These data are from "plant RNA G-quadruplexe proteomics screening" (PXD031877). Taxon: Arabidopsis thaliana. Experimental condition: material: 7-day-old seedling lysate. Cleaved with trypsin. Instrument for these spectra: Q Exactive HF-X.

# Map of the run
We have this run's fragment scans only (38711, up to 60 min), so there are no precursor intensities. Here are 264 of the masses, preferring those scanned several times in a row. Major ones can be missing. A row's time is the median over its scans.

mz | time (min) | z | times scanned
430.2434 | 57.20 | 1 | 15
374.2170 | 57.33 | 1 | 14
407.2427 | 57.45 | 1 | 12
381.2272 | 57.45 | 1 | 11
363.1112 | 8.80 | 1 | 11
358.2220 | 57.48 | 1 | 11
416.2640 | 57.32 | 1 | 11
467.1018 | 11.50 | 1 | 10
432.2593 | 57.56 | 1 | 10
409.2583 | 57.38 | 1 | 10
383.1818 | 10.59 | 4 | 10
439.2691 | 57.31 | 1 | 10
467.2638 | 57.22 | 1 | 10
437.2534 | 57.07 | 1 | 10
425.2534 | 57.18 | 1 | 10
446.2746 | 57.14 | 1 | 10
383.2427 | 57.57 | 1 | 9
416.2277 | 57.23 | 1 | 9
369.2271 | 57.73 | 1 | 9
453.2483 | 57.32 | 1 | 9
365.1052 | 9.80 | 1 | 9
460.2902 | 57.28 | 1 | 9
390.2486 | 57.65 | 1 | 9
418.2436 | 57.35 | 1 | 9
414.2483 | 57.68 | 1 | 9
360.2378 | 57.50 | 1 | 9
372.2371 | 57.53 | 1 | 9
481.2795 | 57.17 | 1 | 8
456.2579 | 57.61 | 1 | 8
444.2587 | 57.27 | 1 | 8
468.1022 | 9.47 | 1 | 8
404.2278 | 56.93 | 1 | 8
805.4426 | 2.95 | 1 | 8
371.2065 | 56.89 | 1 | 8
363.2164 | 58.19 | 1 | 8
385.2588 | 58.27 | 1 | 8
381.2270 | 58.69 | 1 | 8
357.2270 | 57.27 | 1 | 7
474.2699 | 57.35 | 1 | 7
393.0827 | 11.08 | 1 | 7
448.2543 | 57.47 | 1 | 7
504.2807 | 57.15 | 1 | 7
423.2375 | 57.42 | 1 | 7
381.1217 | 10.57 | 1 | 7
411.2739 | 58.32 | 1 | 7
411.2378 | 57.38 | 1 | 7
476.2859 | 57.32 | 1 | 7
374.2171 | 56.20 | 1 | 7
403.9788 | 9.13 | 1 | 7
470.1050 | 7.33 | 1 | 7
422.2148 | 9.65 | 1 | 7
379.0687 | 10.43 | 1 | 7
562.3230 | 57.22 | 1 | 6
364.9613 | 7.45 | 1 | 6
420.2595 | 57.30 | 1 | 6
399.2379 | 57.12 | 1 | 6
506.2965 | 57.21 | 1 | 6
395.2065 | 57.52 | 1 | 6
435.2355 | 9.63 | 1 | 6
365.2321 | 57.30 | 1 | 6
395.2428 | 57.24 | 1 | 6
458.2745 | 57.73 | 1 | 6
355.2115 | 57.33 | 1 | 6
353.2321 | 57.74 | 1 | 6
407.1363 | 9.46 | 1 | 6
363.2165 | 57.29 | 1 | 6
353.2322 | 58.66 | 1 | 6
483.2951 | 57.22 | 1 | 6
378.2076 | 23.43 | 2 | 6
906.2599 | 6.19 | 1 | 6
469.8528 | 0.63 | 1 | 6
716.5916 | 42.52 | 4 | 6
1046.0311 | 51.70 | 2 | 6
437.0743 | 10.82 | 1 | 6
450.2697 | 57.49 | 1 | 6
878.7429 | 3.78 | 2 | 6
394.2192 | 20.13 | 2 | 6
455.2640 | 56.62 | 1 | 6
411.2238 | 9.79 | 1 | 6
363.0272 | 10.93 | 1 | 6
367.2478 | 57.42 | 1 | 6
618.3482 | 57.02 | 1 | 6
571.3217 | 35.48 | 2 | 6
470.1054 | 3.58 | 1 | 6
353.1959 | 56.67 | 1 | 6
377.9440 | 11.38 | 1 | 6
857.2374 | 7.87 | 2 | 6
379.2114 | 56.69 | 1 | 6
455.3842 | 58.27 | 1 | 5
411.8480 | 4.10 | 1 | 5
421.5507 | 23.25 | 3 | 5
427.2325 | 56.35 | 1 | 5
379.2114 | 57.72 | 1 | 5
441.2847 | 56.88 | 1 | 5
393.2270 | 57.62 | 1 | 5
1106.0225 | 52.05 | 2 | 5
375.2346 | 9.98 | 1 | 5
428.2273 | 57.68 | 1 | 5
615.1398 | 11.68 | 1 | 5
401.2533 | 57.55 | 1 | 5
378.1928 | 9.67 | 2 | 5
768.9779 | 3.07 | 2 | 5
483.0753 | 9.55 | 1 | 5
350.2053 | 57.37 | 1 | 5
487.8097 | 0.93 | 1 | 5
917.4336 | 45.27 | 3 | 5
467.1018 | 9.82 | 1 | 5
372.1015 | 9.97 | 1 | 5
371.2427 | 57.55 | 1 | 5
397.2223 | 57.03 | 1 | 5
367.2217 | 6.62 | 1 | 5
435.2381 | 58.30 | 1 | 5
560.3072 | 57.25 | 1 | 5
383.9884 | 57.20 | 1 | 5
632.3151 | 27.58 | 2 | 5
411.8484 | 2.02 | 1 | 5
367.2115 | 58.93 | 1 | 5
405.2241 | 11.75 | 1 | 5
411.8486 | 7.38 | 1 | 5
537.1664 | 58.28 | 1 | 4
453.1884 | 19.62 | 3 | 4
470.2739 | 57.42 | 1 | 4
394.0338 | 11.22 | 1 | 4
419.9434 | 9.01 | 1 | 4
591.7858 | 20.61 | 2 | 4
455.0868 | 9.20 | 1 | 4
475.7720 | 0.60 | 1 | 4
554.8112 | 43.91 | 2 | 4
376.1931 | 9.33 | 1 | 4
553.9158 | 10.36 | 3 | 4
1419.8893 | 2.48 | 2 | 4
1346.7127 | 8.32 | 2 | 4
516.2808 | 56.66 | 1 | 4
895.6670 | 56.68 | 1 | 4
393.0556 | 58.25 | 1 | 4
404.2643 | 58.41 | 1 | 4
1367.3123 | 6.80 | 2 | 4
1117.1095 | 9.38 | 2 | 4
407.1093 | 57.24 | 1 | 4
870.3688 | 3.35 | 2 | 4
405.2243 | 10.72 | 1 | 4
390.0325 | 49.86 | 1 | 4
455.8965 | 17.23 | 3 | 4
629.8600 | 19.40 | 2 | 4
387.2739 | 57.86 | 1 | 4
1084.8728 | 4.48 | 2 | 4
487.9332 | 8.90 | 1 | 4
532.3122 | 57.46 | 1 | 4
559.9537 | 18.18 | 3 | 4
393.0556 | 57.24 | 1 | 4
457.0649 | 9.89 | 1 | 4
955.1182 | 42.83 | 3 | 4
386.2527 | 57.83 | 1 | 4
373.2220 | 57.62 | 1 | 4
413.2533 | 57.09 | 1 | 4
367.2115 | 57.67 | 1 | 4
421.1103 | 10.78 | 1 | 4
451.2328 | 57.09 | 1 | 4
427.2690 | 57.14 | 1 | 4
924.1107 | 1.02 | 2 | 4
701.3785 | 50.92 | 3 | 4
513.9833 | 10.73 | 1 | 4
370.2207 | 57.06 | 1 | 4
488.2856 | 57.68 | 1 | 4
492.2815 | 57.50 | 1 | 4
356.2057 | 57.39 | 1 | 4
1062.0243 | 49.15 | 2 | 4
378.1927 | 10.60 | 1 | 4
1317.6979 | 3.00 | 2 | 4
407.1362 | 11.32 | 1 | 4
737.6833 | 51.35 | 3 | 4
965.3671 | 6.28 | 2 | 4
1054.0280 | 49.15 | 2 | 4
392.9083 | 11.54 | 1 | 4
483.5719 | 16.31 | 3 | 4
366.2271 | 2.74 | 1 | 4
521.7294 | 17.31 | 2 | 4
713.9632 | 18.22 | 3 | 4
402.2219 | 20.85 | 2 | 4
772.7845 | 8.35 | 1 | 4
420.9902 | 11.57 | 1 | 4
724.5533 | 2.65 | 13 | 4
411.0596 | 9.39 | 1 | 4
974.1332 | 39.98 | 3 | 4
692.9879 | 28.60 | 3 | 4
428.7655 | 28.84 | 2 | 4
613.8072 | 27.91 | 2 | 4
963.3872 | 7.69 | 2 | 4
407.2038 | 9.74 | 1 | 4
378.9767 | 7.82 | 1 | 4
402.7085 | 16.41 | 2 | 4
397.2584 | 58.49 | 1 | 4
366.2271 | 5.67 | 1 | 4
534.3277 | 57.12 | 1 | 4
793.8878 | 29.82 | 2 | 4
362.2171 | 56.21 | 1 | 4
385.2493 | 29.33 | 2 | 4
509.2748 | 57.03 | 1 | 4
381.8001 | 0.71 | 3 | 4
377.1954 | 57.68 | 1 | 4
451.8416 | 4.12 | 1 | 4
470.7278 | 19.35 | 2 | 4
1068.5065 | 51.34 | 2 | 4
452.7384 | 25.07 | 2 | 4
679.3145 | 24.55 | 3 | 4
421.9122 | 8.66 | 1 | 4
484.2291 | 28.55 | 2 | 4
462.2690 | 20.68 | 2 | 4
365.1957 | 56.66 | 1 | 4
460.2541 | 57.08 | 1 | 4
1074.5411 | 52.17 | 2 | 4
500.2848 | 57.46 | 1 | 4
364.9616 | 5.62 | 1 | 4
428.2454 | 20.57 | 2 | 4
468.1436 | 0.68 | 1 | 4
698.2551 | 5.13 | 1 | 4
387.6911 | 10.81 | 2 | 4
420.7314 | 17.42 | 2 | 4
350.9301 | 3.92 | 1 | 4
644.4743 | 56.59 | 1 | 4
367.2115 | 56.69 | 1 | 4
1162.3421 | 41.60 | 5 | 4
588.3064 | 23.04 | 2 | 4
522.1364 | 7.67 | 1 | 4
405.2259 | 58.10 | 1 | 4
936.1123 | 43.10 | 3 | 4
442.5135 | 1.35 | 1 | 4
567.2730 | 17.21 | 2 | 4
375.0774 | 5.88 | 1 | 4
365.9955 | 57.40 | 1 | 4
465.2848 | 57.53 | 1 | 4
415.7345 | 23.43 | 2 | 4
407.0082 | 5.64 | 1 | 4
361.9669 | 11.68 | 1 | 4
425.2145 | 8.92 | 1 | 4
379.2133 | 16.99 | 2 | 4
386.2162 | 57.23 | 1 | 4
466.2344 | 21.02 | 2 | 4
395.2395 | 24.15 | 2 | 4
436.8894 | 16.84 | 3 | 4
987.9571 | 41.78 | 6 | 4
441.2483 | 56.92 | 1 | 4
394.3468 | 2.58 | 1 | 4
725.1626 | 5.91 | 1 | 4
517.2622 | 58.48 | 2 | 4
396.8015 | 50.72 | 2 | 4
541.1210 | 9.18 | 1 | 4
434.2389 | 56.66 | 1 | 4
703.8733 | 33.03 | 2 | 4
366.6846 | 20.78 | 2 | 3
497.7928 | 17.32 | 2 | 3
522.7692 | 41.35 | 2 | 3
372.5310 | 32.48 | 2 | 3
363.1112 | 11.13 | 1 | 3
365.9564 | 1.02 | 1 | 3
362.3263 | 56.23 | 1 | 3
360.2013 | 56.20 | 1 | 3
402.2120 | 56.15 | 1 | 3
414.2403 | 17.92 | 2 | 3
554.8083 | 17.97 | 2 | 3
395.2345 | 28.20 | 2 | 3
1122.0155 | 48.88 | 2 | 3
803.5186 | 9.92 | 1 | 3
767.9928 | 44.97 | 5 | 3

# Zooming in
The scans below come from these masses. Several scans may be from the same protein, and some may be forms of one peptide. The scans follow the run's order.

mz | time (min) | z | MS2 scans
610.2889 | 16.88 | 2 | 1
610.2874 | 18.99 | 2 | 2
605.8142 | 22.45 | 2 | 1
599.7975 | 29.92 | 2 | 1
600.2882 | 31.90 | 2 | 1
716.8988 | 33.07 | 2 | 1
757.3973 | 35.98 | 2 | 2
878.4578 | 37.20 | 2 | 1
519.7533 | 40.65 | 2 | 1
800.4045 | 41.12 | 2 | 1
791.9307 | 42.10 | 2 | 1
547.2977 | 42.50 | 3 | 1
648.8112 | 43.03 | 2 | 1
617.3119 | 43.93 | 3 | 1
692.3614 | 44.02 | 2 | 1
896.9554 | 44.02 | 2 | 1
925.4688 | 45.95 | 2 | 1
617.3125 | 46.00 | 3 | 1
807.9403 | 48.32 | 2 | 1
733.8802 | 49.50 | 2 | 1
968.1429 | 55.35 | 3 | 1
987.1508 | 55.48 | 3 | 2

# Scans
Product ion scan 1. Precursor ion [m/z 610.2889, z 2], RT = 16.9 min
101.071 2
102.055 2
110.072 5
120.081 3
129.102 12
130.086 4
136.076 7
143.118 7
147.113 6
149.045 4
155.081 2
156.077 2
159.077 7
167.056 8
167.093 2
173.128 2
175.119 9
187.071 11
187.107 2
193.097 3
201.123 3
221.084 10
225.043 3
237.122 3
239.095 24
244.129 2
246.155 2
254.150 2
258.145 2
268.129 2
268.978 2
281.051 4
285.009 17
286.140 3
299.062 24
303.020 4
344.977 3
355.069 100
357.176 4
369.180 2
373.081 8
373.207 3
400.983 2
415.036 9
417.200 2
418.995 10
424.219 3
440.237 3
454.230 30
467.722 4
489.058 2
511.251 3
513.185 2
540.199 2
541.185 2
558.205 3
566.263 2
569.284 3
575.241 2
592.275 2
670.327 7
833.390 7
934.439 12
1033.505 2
Fragment annotation: 102.06 is E immonium, 110.07 is H immonium, 136.08 is Y immonium, 159.08 is a2, 175.12 is y1, 187.07 is b2, 246.16 is y2, 258.15 is a3, 268.13 is b3-H2O, 286.14 is b3, 369.18 is b4-H2O, 417.20 is y6^2, 440.24 is y3, 467.72 is y7^2, 569.28 is y4, 670.33 is y5, 833.39 is y6, 934.44 is y7, 1033.51 is y8
Candidates:
  DAVTYTEH[+57.0215]AR - likely
Protein: Histone H4 (At1g07660, P59259), if the peptide is right

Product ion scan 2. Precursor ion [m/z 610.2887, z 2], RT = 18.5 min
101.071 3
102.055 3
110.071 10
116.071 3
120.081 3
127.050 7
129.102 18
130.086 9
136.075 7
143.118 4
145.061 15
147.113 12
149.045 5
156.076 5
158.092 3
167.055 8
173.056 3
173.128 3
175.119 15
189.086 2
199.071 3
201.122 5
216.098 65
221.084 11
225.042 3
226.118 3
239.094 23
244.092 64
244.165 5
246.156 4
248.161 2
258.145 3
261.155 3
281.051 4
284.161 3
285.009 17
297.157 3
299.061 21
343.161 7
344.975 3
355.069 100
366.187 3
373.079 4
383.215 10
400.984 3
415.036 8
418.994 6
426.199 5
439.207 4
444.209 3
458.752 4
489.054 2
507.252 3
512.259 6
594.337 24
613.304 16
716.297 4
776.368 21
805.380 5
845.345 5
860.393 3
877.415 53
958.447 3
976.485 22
Fragment annotation: 102.06 is E immonium, 110.07 is H immonium, 136.08 is Y immonium, 145.06 is a1, 158.09 is y1-NH3, 173.06 is b1, 173.13 is internal-VT-CO, 175.12 is y1, 201.12 is internal-VT, 216.10 is a2, 244.09 is b2, 246.16 is y2, 343.16 is b3, 366.19 is y3-NH3, 383.22 is y3, 426.20 is b4-H2O, 439.21 is y7^2, 444.21 is b4, 512.26 is y4, 613.30 is y5, 776.37 is y6, 860.39 is y7-NH3, 877.42 is y7, 976.49 is y8
Candidates:
  [+57.0215]-DAVTYTEHAR - likely
  D[+57.0215]AVTYTEHAR - unlikely
Protein: Histone H4 (At1g07660, P59259)

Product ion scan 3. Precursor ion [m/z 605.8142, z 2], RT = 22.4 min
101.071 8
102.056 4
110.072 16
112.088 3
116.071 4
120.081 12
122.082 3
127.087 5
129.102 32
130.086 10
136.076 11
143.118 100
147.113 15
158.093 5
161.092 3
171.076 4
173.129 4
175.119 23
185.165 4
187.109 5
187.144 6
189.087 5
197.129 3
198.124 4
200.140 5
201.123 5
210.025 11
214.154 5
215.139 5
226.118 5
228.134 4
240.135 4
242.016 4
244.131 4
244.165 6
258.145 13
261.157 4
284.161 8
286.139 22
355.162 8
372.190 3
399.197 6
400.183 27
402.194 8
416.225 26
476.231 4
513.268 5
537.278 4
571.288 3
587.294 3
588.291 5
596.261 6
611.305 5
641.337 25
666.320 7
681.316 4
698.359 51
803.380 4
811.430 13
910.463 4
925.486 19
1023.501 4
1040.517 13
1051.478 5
Fragment annotation: 101.07 is Q immonium, 112.09 is R-NH3 immonium, 143.12 is a1, 158.09 is y1-NH3, 175.12 is y1, 198.12 is internal-PQ-CO, 200.14 is internal-NL-CO, 226.12 is internal-PQ, 228.13 is internal-NL, 258.15 is a2, 286.14 is b2, 372.19 is a3, 399.20 is y4-NH3, 400.18 is b3, 416.23 is y4, 513.27 is b4, 641.34 is y6, 698.36 is y7, 925.49 is y9, 1040.52 is y10
Candidates:
  [+57.0215]-LDNLGPQPGSR - probable
Protein: Large ribosomal subunit protein uL15c (RPL15, P25873)

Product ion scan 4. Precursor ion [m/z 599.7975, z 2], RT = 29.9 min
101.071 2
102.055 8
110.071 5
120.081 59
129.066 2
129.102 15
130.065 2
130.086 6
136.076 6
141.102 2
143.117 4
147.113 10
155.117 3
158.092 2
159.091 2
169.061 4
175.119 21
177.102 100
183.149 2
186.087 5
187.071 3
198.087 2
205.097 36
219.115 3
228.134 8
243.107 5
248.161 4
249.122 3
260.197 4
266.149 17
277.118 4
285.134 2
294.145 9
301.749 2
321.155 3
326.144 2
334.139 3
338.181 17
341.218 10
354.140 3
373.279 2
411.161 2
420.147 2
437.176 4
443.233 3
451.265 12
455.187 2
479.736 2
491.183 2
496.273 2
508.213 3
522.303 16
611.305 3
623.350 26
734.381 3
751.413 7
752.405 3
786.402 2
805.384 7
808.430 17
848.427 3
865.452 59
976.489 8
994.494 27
Fragment annotation: 101.07 is Q immonium, 102.06 is E immonium, 120.08 is F immonium, 136.08 is Y immonium, 158.09 is y1-NH3, 169.06 is internal-EG-H2O, 175.12 is y1, 177.10 is a2, 186.09 is internal-GQ, 187.07 is internal-EG, 205.10 is b2, 243.11 is internal-GGQ, 249.12 is internal-FE-CO, 277.12 is internal-FE, 321.16 is y2-NH3, 334.14 is b3, 338.18 is y2, 451.27 is y3, 522.30 is y4, 623.35 is y5, 734.38 is y6-NH3, 751.41 is y6, 808.43 is y7, 848.43 is y8-NH3, 865.45 is y8, 976.49 is y9-H2O, 994.49 is y9
Candidates:
  GFEGGQTALYR - confident
Protein: Large ribosomal subunit protein uL15c (RPL15, P25873)

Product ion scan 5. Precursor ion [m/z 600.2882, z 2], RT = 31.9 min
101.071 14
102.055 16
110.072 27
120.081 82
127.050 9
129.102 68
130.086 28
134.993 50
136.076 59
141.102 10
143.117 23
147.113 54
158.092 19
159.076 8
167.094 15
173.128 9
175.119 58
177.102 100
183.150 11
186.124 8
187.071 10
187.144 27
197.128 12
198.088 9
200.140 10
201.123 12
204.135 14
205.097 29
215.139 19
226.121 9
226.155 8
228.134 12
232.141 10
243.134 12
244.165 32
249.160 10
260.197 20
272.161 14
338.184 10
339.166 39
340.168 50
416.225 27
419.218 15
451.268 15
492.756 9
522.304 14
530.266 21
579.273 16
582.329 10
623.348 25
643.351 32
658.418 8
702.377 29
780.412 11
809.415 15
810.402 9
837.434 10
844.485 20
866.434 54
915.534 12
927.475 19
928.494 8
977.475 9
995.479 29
Compared with scan 4, the neutral mass is about 0.98 Da heavier. Shared peaks include that scan's b2, y1, y2, y3, y4 and y5. Shifted by that mass: that scan's y7 to 809.42, y8 to 866.43, y9 to 995.48.
Fragment annotation: 102.06 is E immonium, 120.08 is F immonium, 136.08 is Y immonium, 158.09 is y1-NH3, 175.12 is y1, 177.10 is a2, 205.10 is b2, 338.18 is y2, 451.27 is y3, 522.30 is y4, 623.35 is y5, 809.42 is y7, 866.43 is y8, 977.48 is y9-H2O, 995.48 is y9
Candidates:
  GFEGGQ[+0.9840]TALYR - confident
Protein: Large ribosomal subunit protein uL15c (RPL15, P25873)

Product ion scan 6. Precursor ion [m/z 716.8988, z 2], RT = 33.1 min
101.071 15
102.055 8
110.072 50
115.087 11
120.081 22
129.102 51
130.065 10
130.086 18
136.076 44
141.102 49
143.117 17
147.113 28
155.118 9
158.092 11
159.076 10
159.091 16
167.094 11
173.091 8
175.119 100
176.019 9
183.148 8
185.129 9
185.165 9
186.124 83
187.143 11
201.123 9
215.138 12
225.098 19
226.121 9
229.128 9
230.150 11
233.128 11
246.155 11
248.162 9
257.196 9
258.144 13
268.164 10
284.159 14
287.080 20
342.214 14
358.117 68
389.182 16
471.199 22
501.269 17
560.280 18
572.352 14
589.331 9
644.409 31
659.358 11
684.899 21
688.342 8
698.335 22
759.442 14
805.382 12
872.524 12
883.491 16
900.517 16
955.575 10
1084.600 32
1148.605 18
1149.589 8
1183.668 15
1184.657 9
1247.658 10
Fragment annotation: 102.06 is E immonium, 158.09 is y1-NH3, 175.12 is y1, 257.20 is a2, 268.16 is b2-NH3, 501.27 is y9-H2O^2, 644.41 is y6, 684.90 is precursor-CH4SO^2, 759.44 is y7, 872.52 is y8, 1084.60 is y10-CH4SO, 1148.61 is y10, 1183.67 is y11-CH4SO, 1247.66 is y11
Candidates:
  K[+57.0215]VEM[+15.9949]LDGVTIVR - possible
  [+57.0215]-KVEM[+15.9949]LDGVTIVR - unlikely
Protein: Large ribosomal subunit protein uL6z/uL6y (RPL9B, P49209)

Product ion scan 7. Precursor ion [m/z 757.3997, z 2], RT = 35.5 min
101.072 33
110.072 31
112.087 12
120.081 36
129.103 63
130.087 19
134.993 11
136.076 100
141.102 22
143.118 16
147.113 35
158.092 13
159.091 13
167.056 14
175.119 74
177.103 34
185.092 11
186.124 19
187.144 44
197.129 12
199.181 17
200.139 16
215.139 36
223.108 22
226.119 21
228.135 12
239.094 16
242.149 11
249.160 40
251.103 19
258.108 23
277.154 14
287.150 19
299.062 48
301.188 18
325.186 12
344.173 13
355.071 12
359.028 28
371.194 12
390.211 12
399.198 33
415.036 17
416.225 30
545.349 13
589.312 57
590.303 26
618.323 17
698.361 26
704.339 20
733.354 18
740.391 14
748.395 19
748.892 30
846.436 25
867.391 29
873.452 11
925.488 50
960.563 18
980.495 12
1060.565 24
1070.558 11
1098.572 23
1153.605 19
Compared with scan 3, this peptide measures about 303.17 Da heavier. Recurring here: that scan's y1, y4, y7 and y9. Moved by the same mass: that scan's b2 to 589.31 (b4 here).
Fragment annotation: 101.07 is Q immonium, 112.09 is R-NH3 immonium, 120.08 is F immonium, 158.09 is y1-NH3, 175.12 is y1, 177.10 is a1, 344.17 is b2-NH3, 399.20 is y4-NH3, 416.23 is y4, 589.31 is b4, 698.36 is y7, 748.40 is precursor-H2O^2, 748.89 is precursor-NH3^2, 873.45 is b7, 925.49 is y9, 1098.57 is b9, 1153.61 is y11
Candidates:
  [+57.0215]-FRLDNLGPQPGSR - possible
Protein: Large ribosomal subunit protein uL15c (RPL15, P25873), if the peptide is right

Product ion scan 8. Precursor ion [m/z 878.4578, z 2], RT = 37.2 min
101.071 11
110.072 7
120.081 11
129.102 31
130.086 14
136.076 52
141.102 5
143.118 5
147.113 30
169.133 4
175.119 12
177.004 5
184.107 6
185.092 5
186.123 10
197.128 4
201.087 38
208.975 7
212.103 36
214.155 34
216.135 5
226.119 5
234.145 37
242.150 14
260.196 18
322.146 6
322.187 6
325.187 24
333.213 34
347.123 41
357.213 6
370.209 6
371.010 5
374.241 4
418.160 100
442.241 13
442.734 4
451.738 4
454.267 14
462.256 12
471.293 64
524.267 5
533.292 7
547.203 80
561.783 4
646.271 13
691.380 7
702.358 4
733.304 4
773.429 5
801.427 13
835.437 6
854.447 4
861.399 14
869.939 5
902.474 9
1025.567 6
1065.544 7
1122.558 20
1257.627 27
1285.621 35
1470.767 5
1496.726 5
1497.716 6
Fragment annotation: 129.10 is y1-H2O, 130.09 is y1-NH3, 136.08 is Y immonium, 147.11 is y1, 260.20 is y2, 325.19 is internal-PNL, 357.21 is y3-NH3, 374.24 is y3, 442.24 is b3, 442.73 is b7-H2O^2, 451.74 is b7^2, 454.27 is y4-NH3, 471.29 is y4, 524.27 is b8-H2O^2, 561.78 is b9^2, 691.38 is y6, 702.36 is b5, 773.43 is a6, 801.43 is b6, 854.45 is y7, 869.94 is precursor-NH3^2, 902.47 is b7, 1065.54 is b8, 1122.56 is b9, 1257.63 is a10, 1285.62 is b10, 1496.73 is b12
Candidates:
  [+57.0215]-RVEPYVTYGYPNLK - possible
  RVE[+57.0215]PYVTYGYPNLK - unlikely
Protein: Large ribosomal subunit protein uL30x (RPL7C, P60039) (or a close relative), if the peptide is right

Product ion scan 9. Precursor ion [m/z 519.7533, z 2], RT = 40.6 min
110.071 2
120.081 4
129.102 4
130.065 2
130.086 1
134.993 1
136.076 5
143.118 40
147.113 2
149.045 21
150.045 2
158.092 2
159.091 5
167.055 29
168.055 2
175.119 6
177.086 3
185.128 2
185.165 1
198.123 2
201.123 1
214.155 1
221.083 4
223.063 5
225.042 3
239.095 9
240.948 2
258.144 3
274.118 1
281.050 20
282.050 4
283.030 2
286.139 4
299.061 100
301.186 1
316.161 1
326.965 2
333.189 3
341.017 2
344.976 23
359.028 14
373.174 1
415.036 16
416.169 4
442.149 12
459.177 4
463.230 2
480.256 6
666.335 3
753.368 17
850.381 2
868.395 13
Fragment annotation: 120.08 is F immonium, 143.12 is a1, 158.09 is y1-NH3, 159.09 is W immonium, 175.12 is y1, 258.14 is a2, 286.14 is b2, 316.16 is y3-NH3, 333.19 is y3, 373.17 is b3, 463.23 is y4-NH3, 480.26 is y4, 666.34 is y5, 753.37 is y6, 850.38 is y7-H2O, 868.40 is y7
Candidates:
  [+57.0215]-IDSWFGTR - probable
Protein: Large ribosomal subunit protein uL6z/uL6y (RPL9B, P49209)

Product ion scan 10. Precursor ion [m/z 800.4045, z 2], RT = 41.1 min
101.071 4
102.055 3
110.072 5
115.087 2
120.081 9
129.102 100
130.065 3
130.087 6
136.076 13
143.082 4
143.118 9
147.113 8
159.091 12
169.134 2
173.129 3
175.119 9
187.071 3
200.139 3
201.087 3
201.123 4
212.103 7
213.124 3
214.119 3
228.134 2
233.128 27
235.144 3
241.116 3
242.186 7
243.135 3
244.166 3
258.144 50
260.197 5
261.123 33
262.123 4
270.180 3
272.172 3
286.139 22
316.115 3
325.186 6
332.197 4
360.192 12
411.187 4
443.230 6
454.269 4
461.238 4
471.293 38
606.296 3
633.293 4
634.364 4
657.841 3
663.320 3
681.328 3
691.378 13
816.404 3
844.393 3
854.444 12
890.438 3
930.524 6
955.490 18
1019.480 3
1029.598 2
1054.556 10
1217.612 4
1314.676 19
Fragment annotation: 102.06 is E immonium, 129.10 is a1, 130.09 is y1-NH3, 136.08 is Y immonium, 147.11 is y1, 173.13 is internal-VT-CO, 200.14 is internal-NL-CO, 201.12 is internal-VT, 212.10 is internal-PN, 228.13 is internal-NL, 233.13 is internal-PY-CO, 242.19 is y2-H2O, 258.14 is a2, 260.20 is y2, 261.12 is internal-PY, 286.14 is b2, 325.19 is internal-PNL, 360.19 is internal-PYV, 454.27 is y4-NH3, 461.24 is internal-PYVT, 471.29 is y4, 657.84 is y11^2, 681.33 is internal-PYVTYG, 691.38 is y6, 854.44 is y7, 955.49 is y8, 1054.56 is y9, 1217.61 is y10, 1314.68 is y11
Candidates:
  [+57.0215]-VEPYVTYGYPNLK - likely
  VE[+57.0215]PYVTYGYPNLK - unlikely
Protein: Large ribosomal subunit protein uL30x (RPL7C, P60039) (or a close relative), if the peptide is right

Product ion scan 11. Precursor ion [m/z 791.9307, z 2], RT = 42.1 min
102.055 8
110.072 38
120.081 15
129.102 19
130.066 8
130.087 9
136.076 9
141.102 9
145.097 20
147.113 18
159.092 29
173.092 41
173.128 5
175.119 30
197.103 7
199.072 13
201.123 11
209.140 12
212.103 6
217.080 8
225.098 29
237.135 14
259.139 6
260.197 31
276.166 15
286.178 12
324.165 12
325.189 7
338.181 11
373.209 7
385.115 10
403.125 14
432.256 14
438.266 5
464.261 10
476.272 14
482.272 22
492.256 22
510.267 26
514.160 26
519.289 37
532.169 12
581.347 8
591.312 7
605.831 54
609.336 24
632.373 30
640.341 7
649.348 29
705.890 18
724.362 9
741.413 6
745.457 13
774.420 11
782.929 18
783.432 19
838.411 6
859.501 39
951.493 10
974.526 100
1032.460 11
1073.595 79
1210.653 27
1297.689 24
Fragment annotation: 110.07 is H immonium, 145.10 is a2, 173.09 is b2, 173.13 is internal-LS-CO, 175.12 is y1, 197.10 is internal-SH-CO, 201.12 is internal-LS, 209.14 is internal-HV-CO, 225.10 is internal-SH, 237.14 is internal-HV, 259.14 is y2-NH3, 276.17 is y2, 286.18 is b3, 324.17 is internal-SHV, 338.18 is internal-LSH, 373.21 is b4, 432.26 is y4, 482.27 is a5, 492.26 is b5-H2O, 510.27 is b5, 519.29 is y5, 605.83 is y11^2, 609.34 is b6, 632.37 is y6, 640.34 is y12-H2O^2, 649.35 is y12^2, 705.89 is y13^2, 724.36 is b7, 741.41 is y14^2, 745.46 is y7, 782.93 is precursor-H2O^2, 783.43 is precursor-H2O^2 isotope, 838.41 is b8, 859.50 is y8, 951.49 is b9, 974.53 is y9, 1073.60 is y10, 1210.65 is y11, 1297.69 is y12
Candidates:
  TALSHVDNLISGVTR - confident
Protein: Large ribosomal subunit protein uL6z/uL6y (RPL9B, P49209)

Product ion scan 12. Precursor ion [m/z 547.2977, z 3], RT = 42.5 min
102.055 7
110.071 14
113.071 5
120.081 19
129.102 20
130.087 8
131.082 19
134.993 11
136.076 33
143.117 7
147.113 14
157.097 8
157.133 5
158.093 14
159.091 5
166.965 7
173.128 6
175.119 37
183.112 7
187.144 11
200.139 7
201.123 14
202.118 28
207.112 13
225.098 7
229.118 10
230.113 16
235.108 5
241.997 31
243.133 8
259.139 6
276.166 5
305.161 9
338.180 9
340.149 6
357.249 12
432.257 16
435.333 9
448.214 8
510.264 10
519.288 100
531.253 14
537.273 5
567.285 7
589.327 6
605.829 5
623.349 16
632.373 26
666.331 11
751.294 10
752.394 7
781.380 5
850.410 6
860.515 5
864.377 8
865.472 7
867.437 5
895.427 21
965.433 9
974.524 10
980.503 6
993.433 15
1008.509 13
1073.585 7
Relative to scan 11, this peptide measures about 57.02 Da heavier. Recurring here: that scan's y1, y2, y4, y5, y6, y9, y10 and y11^2. Shifted by that mass: scan 11's b2 to 230.11, b5 to 567.29, b7 to 781.38, b8 to 895.43, b9 to 1008.51.
Fragment annotation: 110.07 is H immonium, 129.10 is internal-GV-CO, 131.08 is a1, 157.10 is internal-GV, 158.09 is y1-NH3, 173.13 is internal-LS-CO, 175.12 is y1, 183.11 is internal-LS-H2O, 201.12 is internal-LS, 202.12 is a2, 225.10 is internal-SH, 230.11 is b2, 259.14 is y2-NH3, 276.17 is y2, 338.18 is internal-LSH, 432.26 is y4, 448.21 is b8^2, 519.29 is y5, 567.29 is b5, 605.83 is y11^2, 632.37 is y6, 781.38 is b7, 895.43 is b8, 974.52 is y9, 1008.51 is b9, 1073.59 is y10
Candidates:
  [+57.0215]-TALSHVDNLISGVTR - possible
Protein: Large ribosomal subunit protein uL6z/uL6y (RPL9B, P49209), if the peptide is right

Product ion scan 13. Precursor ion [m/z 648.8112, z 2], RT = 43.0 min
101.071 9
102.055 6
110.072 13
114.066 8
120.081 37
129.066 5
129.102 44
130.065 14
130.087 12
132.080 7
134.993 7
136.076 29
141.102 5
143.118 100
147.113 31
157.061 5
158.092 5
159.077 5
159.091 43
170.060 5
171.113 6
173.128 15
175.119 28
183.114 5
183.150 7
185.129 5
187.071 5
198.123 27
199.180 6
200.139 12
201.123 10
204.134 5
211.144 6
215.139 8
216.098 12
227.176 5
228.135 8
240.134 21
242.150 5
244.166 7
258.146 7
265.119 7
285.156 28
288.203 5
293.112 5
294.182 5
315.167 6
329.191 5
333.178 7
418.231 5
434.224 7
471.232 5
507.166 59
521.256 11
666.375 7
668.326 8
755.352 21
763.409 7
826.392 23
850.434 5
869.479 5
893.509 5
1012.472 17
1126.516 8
Fragment annotation: 102.06 is E immonium, 120.08 is F immonium, 129.10 is y1-H2O, 130.09 is y1-NH3, 143.12 is a1, 147.11 is y1, 159.08 is internal-AS, 159.09 is W immonium, 171.11 is b1, 187.07 is internal-GE, 258.15 is y2-H2O, 285.16 is b2, 315.17 is y3-H2O, 333.18 is y3, 434.22 is y4, 471.23 is b3, 521.26 is y5, 668.33 is y6, 755.35 is y7, 826.39 is y8, 1012.47 is y9, 1126.52 is y10
Candidates:
  [+57.0215]-LNWASFSTGEK - possible
  [+57.0215]-INWASFSTGEK - possible
Protein: Polyadenylate-binding protein RBP47C' (RBP47C', Q9SX80) (or a close relative)

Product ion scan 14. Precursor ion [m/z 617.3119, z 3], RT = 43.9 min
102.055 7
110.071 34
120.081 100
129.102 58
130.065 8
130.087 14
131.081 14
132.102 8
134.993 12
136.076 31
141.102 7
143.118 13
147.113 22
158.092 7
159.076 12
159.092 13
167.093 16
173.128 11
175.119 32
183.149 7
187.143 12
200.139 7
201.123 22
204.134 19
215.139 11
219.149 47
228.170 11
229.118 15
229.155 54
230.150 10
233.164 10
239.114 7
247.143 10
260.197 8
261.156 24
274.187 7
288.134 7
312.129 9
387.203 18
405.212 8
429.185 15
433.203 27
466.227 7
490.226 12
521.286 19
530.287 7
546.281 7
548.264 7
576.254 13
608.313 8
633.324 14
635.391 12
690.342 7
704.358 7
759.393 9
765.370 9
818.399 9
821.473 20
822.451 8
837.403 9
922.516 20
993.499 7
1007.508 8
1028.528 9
Fragment annotation: 110.07 is H immonium, 120.08 is F immonium, 129.10 is y1-H2O, 130.09 is y1-NH3, 136.08 is Y immonium, 147.11 is y1, 204.13 is y2, 219.15 is a2, 247.14 is b2, 429.19 is internal-YAH[+57.0215], 433.20 is y5, 546.28 is y6, 576.25 is internal-YAH[+57.0215]F, 633.32 is y7, 704.36 is y8, 818.40 is y9, 1028.53 is y11
Candidates:
  FVYAH[+57.0215]FPINASIGGDGK - unlikely
  [+57.0215]-FVYAHFPINASIGGDGK - unlikely
Protein: Large ribosomal subunit protein uL6z/uL6y (RPL9B, P49209), if the peptide is right

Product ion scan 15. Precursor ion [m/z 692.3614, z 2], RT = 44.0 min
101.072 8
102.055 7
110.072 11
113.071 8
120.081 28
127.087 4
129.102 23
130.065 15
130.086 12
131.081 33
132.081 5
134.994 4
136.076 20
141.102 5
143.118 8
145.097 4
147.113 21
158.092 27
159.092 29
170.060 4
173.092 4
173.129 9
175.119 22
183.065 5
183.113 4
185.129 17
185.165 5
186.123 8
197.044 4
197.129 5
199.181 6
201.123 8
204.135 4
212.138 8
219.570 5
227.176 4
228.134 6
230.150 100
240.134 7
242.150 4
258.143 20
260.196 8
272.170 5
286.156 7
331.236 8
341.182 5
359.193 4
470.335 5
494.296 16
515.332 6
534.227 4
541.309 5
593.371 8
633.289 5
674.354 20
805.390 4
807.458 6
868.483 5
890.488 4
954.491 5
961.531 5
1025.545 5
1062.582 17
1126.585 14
Fragment annotation: 129.10 is y1-H2O, 130.09 is y1-NH3, 131.08 is a1, 136.08 is Y immonium, 145.10 is internal-TA-CO, 147.11 is y1, 173.09 is internal-TA, 173.13 is internal-VT-CO, 183.11 is internal-VT-H2O, 185.13 is internal-AL, 201.12 is internal-VT, 230.15 is a2, 240.13 is b2-H2O, 258.14 is b2, 260.20 is y2, 331.24 is y3, 341.18 is b3-H2O, 359.19 is b3, 494.30 is y4, 593.37 is y5, 807.46 is y7, 954.49 is y8, 961.53 is y9-CH4SO, 1025.55 is y9, 1062.58 is y10-CH4SO, 1126.59 is y10
Candidates:
  [+57.0215]-TVTAM[+15.9949]DVVYALK - possible
Protein: Histone H4 (At1g07660, P59259), if the peptide is right

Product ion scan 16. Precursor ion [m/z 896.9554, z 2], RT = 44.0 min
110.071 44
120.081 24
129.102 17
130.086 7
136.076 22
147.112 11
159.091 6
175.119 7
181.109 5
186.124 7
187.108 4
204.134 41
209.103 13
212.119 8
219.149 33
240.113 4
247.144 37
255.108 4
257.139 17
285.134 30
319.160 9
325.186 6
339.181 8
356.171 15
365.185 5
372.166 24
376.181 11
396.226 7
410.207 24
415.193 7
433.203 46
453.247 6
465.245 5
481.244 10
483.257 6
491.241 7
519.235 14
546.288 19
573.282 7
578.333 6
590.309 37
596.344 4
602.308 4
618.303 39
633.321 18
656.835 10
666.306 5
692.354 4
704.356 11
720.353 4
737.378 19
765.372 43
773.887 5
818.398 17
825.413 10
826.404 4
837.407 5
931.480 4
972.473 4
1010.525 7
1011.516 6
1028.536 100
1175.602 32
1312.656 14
Fragment annotation: 110.07 is H immonium, 120.08 is F immonium, 129.10 is y1-H2O, 130.09 is y1-NH3, 136.08 is Y immonium, 147.11 is y1, 181.11 is internal-AH-CO, 186.12 is y2-H2O, 187.11 is y2-NH3, 204.13 is y2, 209.10 is internal-AH, 219.15 is a2, 247.14 is b2, 257.14 is internal-HF-CO, 285.13 is internal-HF, 319.16 is y3, 325.19 is internal-PIN, 356.17 is internal-AHF, 372.17 is internal-YAH, 376.18 is y4, 396.23 is internal-PINA, 410.21 is b3, 415.19 is y5-H2O, 433.20 is y5, 453.25 is a4, 481.24 is b4, 483.26 is internal-PINAS, 519.24 is internal-YAHF, 546.29 is y6, 590.31 is a5, 596.34 is internal-PINASI, 618.30 is b5, 633.32 is y7, 656.84 is y13^2, 692.35 is y14^2, 704.36 is y8, 737.38 is a6, 765.37 is b6, 773.89 is y15^2, 818.40 is y9, 931.48 is y10, 1010.53 is y11-H2O, 1011.52 is y11-NH3, 1028.54 is y11, 1175.60 is y12, 1312.66 is y13
Candidates:
  FVYAHFPINASIGGDGK - confident
Protein: Large ribosomal subunit protein uL6z/uL6y (RPL9B, P49209)

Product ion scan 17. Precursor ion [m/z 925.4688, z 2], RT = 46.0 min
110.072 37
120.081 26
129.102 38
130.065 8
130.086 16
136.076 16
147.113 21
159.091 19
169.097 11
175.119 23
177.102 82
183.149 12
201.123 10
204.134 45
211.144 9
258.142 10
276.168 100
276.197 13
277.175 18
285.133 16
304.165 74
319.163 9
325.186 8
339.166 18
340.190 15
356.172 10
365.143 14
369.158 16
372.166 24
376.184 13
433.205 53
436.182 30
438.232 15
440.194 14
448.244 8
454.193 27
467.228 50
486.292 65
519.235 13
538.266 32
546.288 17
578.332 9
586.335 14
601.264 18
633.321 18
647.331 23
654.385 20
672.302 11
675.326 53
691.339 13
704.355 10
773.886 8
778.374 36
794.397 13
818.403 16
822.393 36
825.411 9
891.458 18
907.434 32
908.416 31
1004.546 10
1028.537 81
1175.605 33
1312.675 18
Against scan 16, this peptide measures about 57.03 Da heavier. Shared peaks include that scan's y6, y7, y8, y9, y11, y12, y13 and y15^2. Moved by the same mass: that scan's b2 to 304.17, b3 to 467.23, b4 to 538.27, b5 to 675.33, b6 to 822.39.
Fragment annotation: 110.07 is H immonium, 120.08 is F immonium, 129.10 is y1-H2O, 130.09 is y1-NH3, 136.08 is Y immonium, 147.11 is y1, 177.10 is a1, 183.15 is internal-PI-CO, 201.12 is internal-SI, 204.13 is y2, 211.14 is internal-PI, 276.17 is a2, 285.13 is internal-HF, 304.17 is b2, 319.16 is y3, 325.19 is internal-PIN, 356.17 is internal-AHF, 372.17 is internal-YAH, 376.18 is y4, 433.21 is y5, 467.23 is b3, 519.24 is internal-YAHF, 538.27 is b4, 546.29 is y6, 633.32 is y7, 647.33 is a5, 675.33 is b5, 704.36 is y8, 773.89 is y15^2, 794.40 is a6, 818.40 is y9, 822.39 is b6, 1028.54 is y11, 1175.61 is y12, 1312.68 is y13
Candidates:
  [+57.0215]-FVYAHFPINASIGGDGK - likely
Protein: Large ribosomal subunit protein uL6z/uL6y (RPL9B, P49209), if the peptide is right

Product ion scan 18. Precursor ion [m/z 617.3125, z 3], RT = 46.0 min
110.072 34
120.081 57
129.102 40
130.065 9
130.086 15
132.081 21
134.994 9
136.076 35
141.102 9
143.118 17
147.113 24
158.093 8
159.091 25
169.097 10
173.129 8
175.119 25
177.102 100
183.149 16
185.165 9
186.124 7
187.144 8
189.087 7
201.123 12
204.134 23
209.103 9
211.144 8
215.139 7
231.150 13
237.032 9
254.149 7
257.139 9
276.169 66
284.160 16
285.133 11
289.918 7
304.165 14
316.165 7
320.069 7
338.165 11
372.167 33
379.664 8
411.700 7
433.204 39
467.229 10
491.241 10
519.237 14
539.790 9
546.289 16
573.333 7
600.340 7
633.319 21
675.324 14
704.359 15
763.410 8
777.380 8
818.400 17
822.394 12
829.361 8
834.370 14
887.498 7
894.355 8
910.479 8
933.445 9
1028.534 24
Relative to scan 16, the neutral mass is about 57.02 Da heavier. The peaks in common include scan 16's y1, y2, y5, y6, y7, y8, y9 and y11. Moved by the same mass: that scan's b2 to 304.17, b3 to 467.23, b5 to 675.32, b6 to 822.39.
Fragment annotation: 110.07 is H immonium, 120.08 is F immonium, 129.10 is y1-H2O, 130.09 is y1-NH3, 136.08 is Y immonium, 147.11 is y1, 173.13 is internal-SI-CO, 177.10 is a1, 183.15 is internal-PI-CO, 186.12 is y2-H2O, 201.12 is internal-SI, 204.13 is y2, 209.10 is internal-AH, 211.14 is internal-PI, 257.14 is internal-HF-CO, 276.17 is a2, 285.13 is internal-HF, 304.17 is b2, 338.17 is b5^2, 372.17 is internal-YAH, 411.70 is b6^2, 433.20 is y5, 467.23 is b3, 519.24 is internal-YAHF, 546.29 is y6, 633.32 is y7, 675.32 is b5, 704.36 is y8, 818.40 is y9, 822.39 is b6, 1028.53 is y11
Candidates:
  [+57.0215]-FVYAHFPINASIGGDGK - likely
Protein: Large ribosomal subunit protein uL6z/uL6y (RPL9B, P49209), if the peptide is right

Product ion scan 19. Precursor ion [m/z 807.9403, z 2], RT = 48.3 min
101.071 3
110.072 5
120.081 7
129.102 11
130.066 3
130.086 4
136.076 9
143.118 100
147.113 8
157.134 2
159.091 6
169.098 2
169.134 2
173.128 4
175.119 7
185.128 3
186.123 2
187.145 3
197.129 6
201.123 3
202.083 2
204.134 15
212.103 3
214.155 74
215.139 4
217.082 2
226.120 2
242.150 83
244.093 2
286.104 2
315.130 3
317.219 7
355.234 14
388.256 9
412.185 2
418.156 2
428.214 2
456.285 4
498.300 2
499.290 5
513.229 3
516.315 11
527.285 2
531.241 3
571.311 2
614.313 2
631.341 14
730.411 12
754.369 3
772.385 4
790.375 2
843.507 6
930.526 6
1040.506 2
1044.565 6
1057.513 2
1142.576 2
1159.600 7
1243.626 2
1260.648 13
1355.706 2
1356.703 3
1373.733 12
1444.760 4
Fragment annotation: 101.07 is Q immonium, 129.10 is y1-H2O, 130.09 is y1-NH3, 143.12 is a1, 147.11 is y1, 157.13 is internal-AL-CO, 173.13 is internal-SI-CO, 185.13 is internal-AL, 186.12 is y2-H2O, 187.15 is internal-LT-CO, 197.13 is internal-LT-H2O, 201.12 is internal-SI, 202.08 is internal-NS, 204.13 is y2, 214.16 is a2, 215.14 is internal-LT, 217.08 is internal-TD, 242.15 is b2, 244.09 is internal-DQ, 315.13 is internal-DQA, 317.22 is y3, 355.23 is b3, 388.26 is y4, 418.16 is internal-TDNS, 428.21 is internal-DQAL, 456.29 is b4, 499.29 is y5-NH3, 516.32 is y5, 571.31 is b5, 614.31 is y6-NH3, 631.34 is y6, 730.41 is y7, 754.37 is b7-H2O, 772.39 is b7, 930.53 is y9, 1044.57 is y10, 1142.58 is y11-NH3, 1159.60 is y11, 1243.63 is y12-NH3, 1260.65 is y12, 1355.71 is y13-H2O, 1356.70 is y13-NH3, 1373.73 is y13, 1444.76 is y14
Candidates:
  [+57.0215]-IALTDNSIVDQALGK - probable
Protein: Large ribosomal subunit protein uL30x (RPL7C, P60039)

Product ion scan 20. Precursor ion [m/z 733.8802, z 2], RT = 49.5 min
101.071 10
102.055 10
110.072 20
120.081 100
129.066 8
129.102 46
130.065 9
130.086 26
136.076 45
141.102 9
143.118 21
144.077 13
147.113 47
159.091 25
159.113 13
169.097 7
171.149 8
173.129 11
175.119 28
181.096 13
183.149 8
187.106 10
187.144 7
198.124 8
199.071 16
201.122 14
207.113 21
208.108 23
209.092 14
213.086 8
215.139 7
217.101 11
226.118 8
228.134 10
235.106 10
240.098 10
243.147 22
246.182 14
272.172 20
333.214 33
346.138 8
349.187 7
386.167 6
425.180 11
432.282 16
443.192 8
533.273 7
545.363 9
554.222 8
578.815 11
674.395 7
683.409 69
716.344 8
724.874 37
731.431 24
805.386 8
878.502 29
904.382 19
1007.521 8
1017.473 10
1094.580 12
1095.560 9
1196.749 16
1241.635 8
Fragment annotation: 101.07 is a1, 102.06 is E immonium, 120.08 is F immonium, 129.10 is y1-H2O, 130.09 is y1-NH3, 147.11 is y1, 159.11 is internal-VS-CO, 169.10 is internal-VS-H2O, 187.11 is internal-VS, 198.12 is a2, 207.11 is internal-FS-CO, 208.11 is b2-H2O, 209.09 is b2-NH3, 226.12 is b2, 235.11 is internal-FS, 246.18 is y2, 333.21 is y3, 432.28 is y4, 443.19 is b4-NH3, 545.36 is y5, 724.87 is precursor-H2O^2, 731.43 is y7, 878.50 is y8, 904.38 is b8-H2O, 1017.47 is b9-H2O, 1094.58 is y10, 1241.64 is y11
Candidates:
  QPFSEFGEIVSVK - confident
Protein: Polyadenylate-binding protein RBP47C' (RBP47C', Q9SX80)

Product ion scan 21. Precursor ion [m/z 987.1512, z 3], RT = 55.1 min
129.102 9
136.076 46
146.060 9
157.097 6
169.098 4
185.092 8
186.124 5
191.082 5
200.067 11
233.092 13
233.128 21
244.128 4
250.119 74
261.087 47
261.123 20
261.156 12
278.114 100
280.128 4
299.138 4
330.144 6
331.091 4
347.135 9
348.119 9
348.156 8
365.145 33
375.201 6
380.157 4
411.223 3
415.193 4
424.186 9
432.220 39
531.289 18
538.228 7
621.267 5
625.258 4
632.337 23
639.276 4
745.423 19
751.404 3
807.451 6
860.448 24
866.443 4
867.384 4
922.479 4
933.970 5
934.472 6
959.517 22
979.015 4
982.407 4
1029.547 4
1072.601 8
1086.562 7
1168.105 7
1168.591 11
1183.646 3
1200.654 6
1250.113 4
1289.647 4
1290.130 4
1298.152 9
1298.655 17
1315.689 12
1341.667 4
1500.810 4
Fragment annotation: 129.10 is y1-H2O, 136.08 is Y immonium, 157.10 is internal-VG, 185.09 is internal-SP, 233.13 is internal-PY-CO, 244.13 is y2-NH3, 250.12 is a2, 261.09 is b2-NH3, 261.12 is internal-PY, 261.16 is y2, 278.11 is b2, 330.14 is internal-YSP-H2O, 347.14 is b3-H2O, 348.12 is b3-NH3, 348.16 is internal-YSP, 365.15 is b3, 375.20 is y3, 415.19 is y4-NH3, 424.19 is internal-PYY, 432.22 is y4, 531.29 is y5, 538.23 is internal-PYYN, 625.26 is b5, 632.34 is y6, 639.28 is internal-PYYNT, 745.42 is y7, 807.45 is y14^2, 860.45 is y8, 922.48 is y16^2, 959.52 is y9, 979.02 is y17^2, 1029.55 is y18^2, 1072.60 is y10, 1086.56 is y19^2, 1168.11 is y20^2, 1200.65 is y11, 1289.65 is y22-NH3^2, 1298.15 is y22^2, 1298.66 is y12-NH3, 1315.69 is y12, 1341.67 is y23^2, 1500.81 is y13
Candidates:
  NYSPYYNTIDDLK[+57.0215]DQIVDLTVGNNK - probable

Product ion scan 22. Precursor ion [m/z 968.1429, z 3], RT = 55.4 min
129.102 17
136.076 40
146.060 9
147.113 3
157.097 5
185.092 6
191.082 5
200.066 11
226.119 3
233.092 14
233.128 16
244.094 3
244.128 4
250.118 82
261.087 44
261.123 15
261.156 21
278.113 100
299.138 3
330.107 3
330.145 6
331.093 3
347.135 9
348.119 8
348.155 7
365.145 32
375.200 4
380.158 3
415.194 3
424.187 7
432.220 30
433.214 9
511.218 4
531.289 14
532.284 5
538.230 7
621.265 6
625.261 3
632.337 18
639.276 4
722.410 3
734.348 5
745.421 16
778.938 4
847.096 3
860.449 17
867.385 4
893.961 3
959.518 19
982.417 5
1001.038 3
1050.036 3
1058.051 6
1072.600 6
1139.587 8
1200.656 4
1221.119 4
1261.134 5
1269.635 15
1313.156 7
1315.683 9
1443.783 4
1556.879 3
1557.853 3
Compared with scan 21, this peptide measures about 57.02 Da lighter. Recurring here: scan 21's y5, y6, y7, y8, y9, y10, y11 and y12. Moved by the same mass, divided by the ion's charge: that scan's y13 to 1443.78, y14^2 to 778.94, y16^2 to 893.96, y18^2 to 1001.04, y19^2 to 1058.05.
Fragment annotation: 129.10 is y1-H2O, 136.08 is Y immonium, 147.11 is y1, 157.10 is internal-VG, 185.09 is internal-SP, 233.13 is internal-PY-CO, 244.09 is internal-DQ, 244.13 is y2-NH3, 250.12 is a2, 261.09 is b2-NH3, 261.12 is internal-PY, 261.16 is y2, 278.11 is b2, 330.15 is internal-YSP-H2O, 347.14 is b3-H2O, 348.12 is b3-NH3, 348.16 is internal-YSP, 365.15 is b3, 375.20 is y3, 415.19 is y4-NH3, 424.19 is internal-PYY, 432.22 is y4, 511.22 is internal-YSPY, 531.29 is y5, 538.23 is internal-PYYN, 625.26 is b5, 632.34 is y6, 639.28 is internal-PYYNT, 745.42 is y7, 778.94 is y14^2, 860.45 is y8, 893.96 is y16^2, 959.52 is y9, 1001.04 is y18^2, 1058.05 is y19^2, 1072.60 is y10, 1139.59 is y20^2, 1200.66 is y11, 1221.12 is y21^2, 1261.13 is y22-NH3^2, 1269.64 is y22^2, 1313.16 is y23^2, 1315.68 is y12, 1443.78 is y13, 1556.88 is y14
Candidates:
  NYSPYYNTIDDLKDQIVDLTVGNNK - confident

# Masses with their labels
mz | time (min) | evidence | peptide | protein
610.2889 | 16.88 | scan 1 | DAVTYTEH[+57.0215]AR (uncertain) | At1g07660, if the peptide is right
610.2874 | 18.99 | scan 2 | [+57.0215]-DAVTYTEHAR (site uncertain) | At1g07660
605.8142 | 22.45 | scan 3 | [+57.0215]-LDNLGPQPGSR | RPL15
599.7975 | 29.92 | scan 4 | GFEGGQTALYR | RPL15
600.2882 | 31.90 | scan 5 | GFEGGQ[+0.9840]TALYR | RPL15
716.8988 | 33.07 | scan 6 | K[+57.0215]VEM[+15.9949]LDGVTIVR (site uncertain) | RPL9B
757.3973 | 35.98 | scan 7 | [+57.0215]-FRLDNLGPQPGSR (uncertain) | RPL15, if the peptide is right
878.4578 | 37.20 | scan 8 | [+57.0215]-RVEPYVTYGYPNLK (only a guess) | RPL7C (or a close relative), if the peptide is right
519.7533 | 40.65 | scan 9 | [+57.0215]-IDSWFGTR | RPL9B
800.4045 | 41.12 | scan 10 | [+57.0215]-VEPYVTYGYPNLK (uncertain) | RPL7C (or a close relative), if the peptide is right
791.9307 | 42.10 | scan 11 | TALSHVDNLISGVTR | RPL9B
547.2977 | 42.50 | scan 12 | [+57.0215]-TALSHVDNLISGVTR (uncertain) | RPL9B, if the peptide is right
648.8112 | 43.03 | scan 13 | [+57.0215]-LNWASFSTGEK (I or L uncertain) | RBP47C' (or a close relative)
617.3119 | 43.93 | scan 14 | FVYAH[+57.0215]FPINASIGGDGK (only a guess) | RPL9B, if the peptide is right
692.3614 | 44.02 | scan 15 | [+57.0215]-TVTAM[+15.9949]DVVYALK (uncertain) | At1g07660, if the peptide is right
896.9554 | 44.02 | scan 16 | FVYAHFPINASIGGDGK | RPL9B
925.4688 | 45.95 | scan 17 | [+57.0215]-FVYAHFPINASIGGDGK (uncertain) | RPL9B, if the peptide is right
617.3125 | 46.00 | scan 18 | [+57.0215]-FVYAHFPINASIGGDGK (uncertain) | RPL9B, if the peptide is right
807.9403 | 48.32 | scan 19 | [+57.0215]-IALTDNSIVDQALGK | RPL7C
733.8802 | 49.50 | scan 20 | QPFSEFGEIVSVK | RBP47C'
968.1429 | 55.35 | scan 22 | NYSPYYNTIDDLKDQIVDLTVGNNK | -
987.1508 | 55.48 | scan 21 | NYSPYYNTIDDLK[+57.0215]DQIVDLTVGNNK | -

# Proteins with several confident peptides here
- Scans 3, 4 and 5: 2 peptides of Large ribosomal subunit protein uL15c (RPL15, P25873). These scans cover residues 83-93 and 129-139 of its 277 residues. Scan 7 may belong here too.
- Scans 6, 9, 11 and 16: 4 peptides of Large ribosomal subunit protein uL6z/uL6y (RPL9B, P49209). These scans cover residues 60-67, 75-89, 97-113 and 128-139 of its 194 residues. Scans 12, 14, 17 and 18 may belong here too.
- Scans 13 and 20: 2 peptides of Polyadenylate-binding protein RBP47C' (RBP47C', Q9SX80). These scans cover residues 180-190 and 324-336 of its 434 residues. 1 of the peptides could also come from a close relative.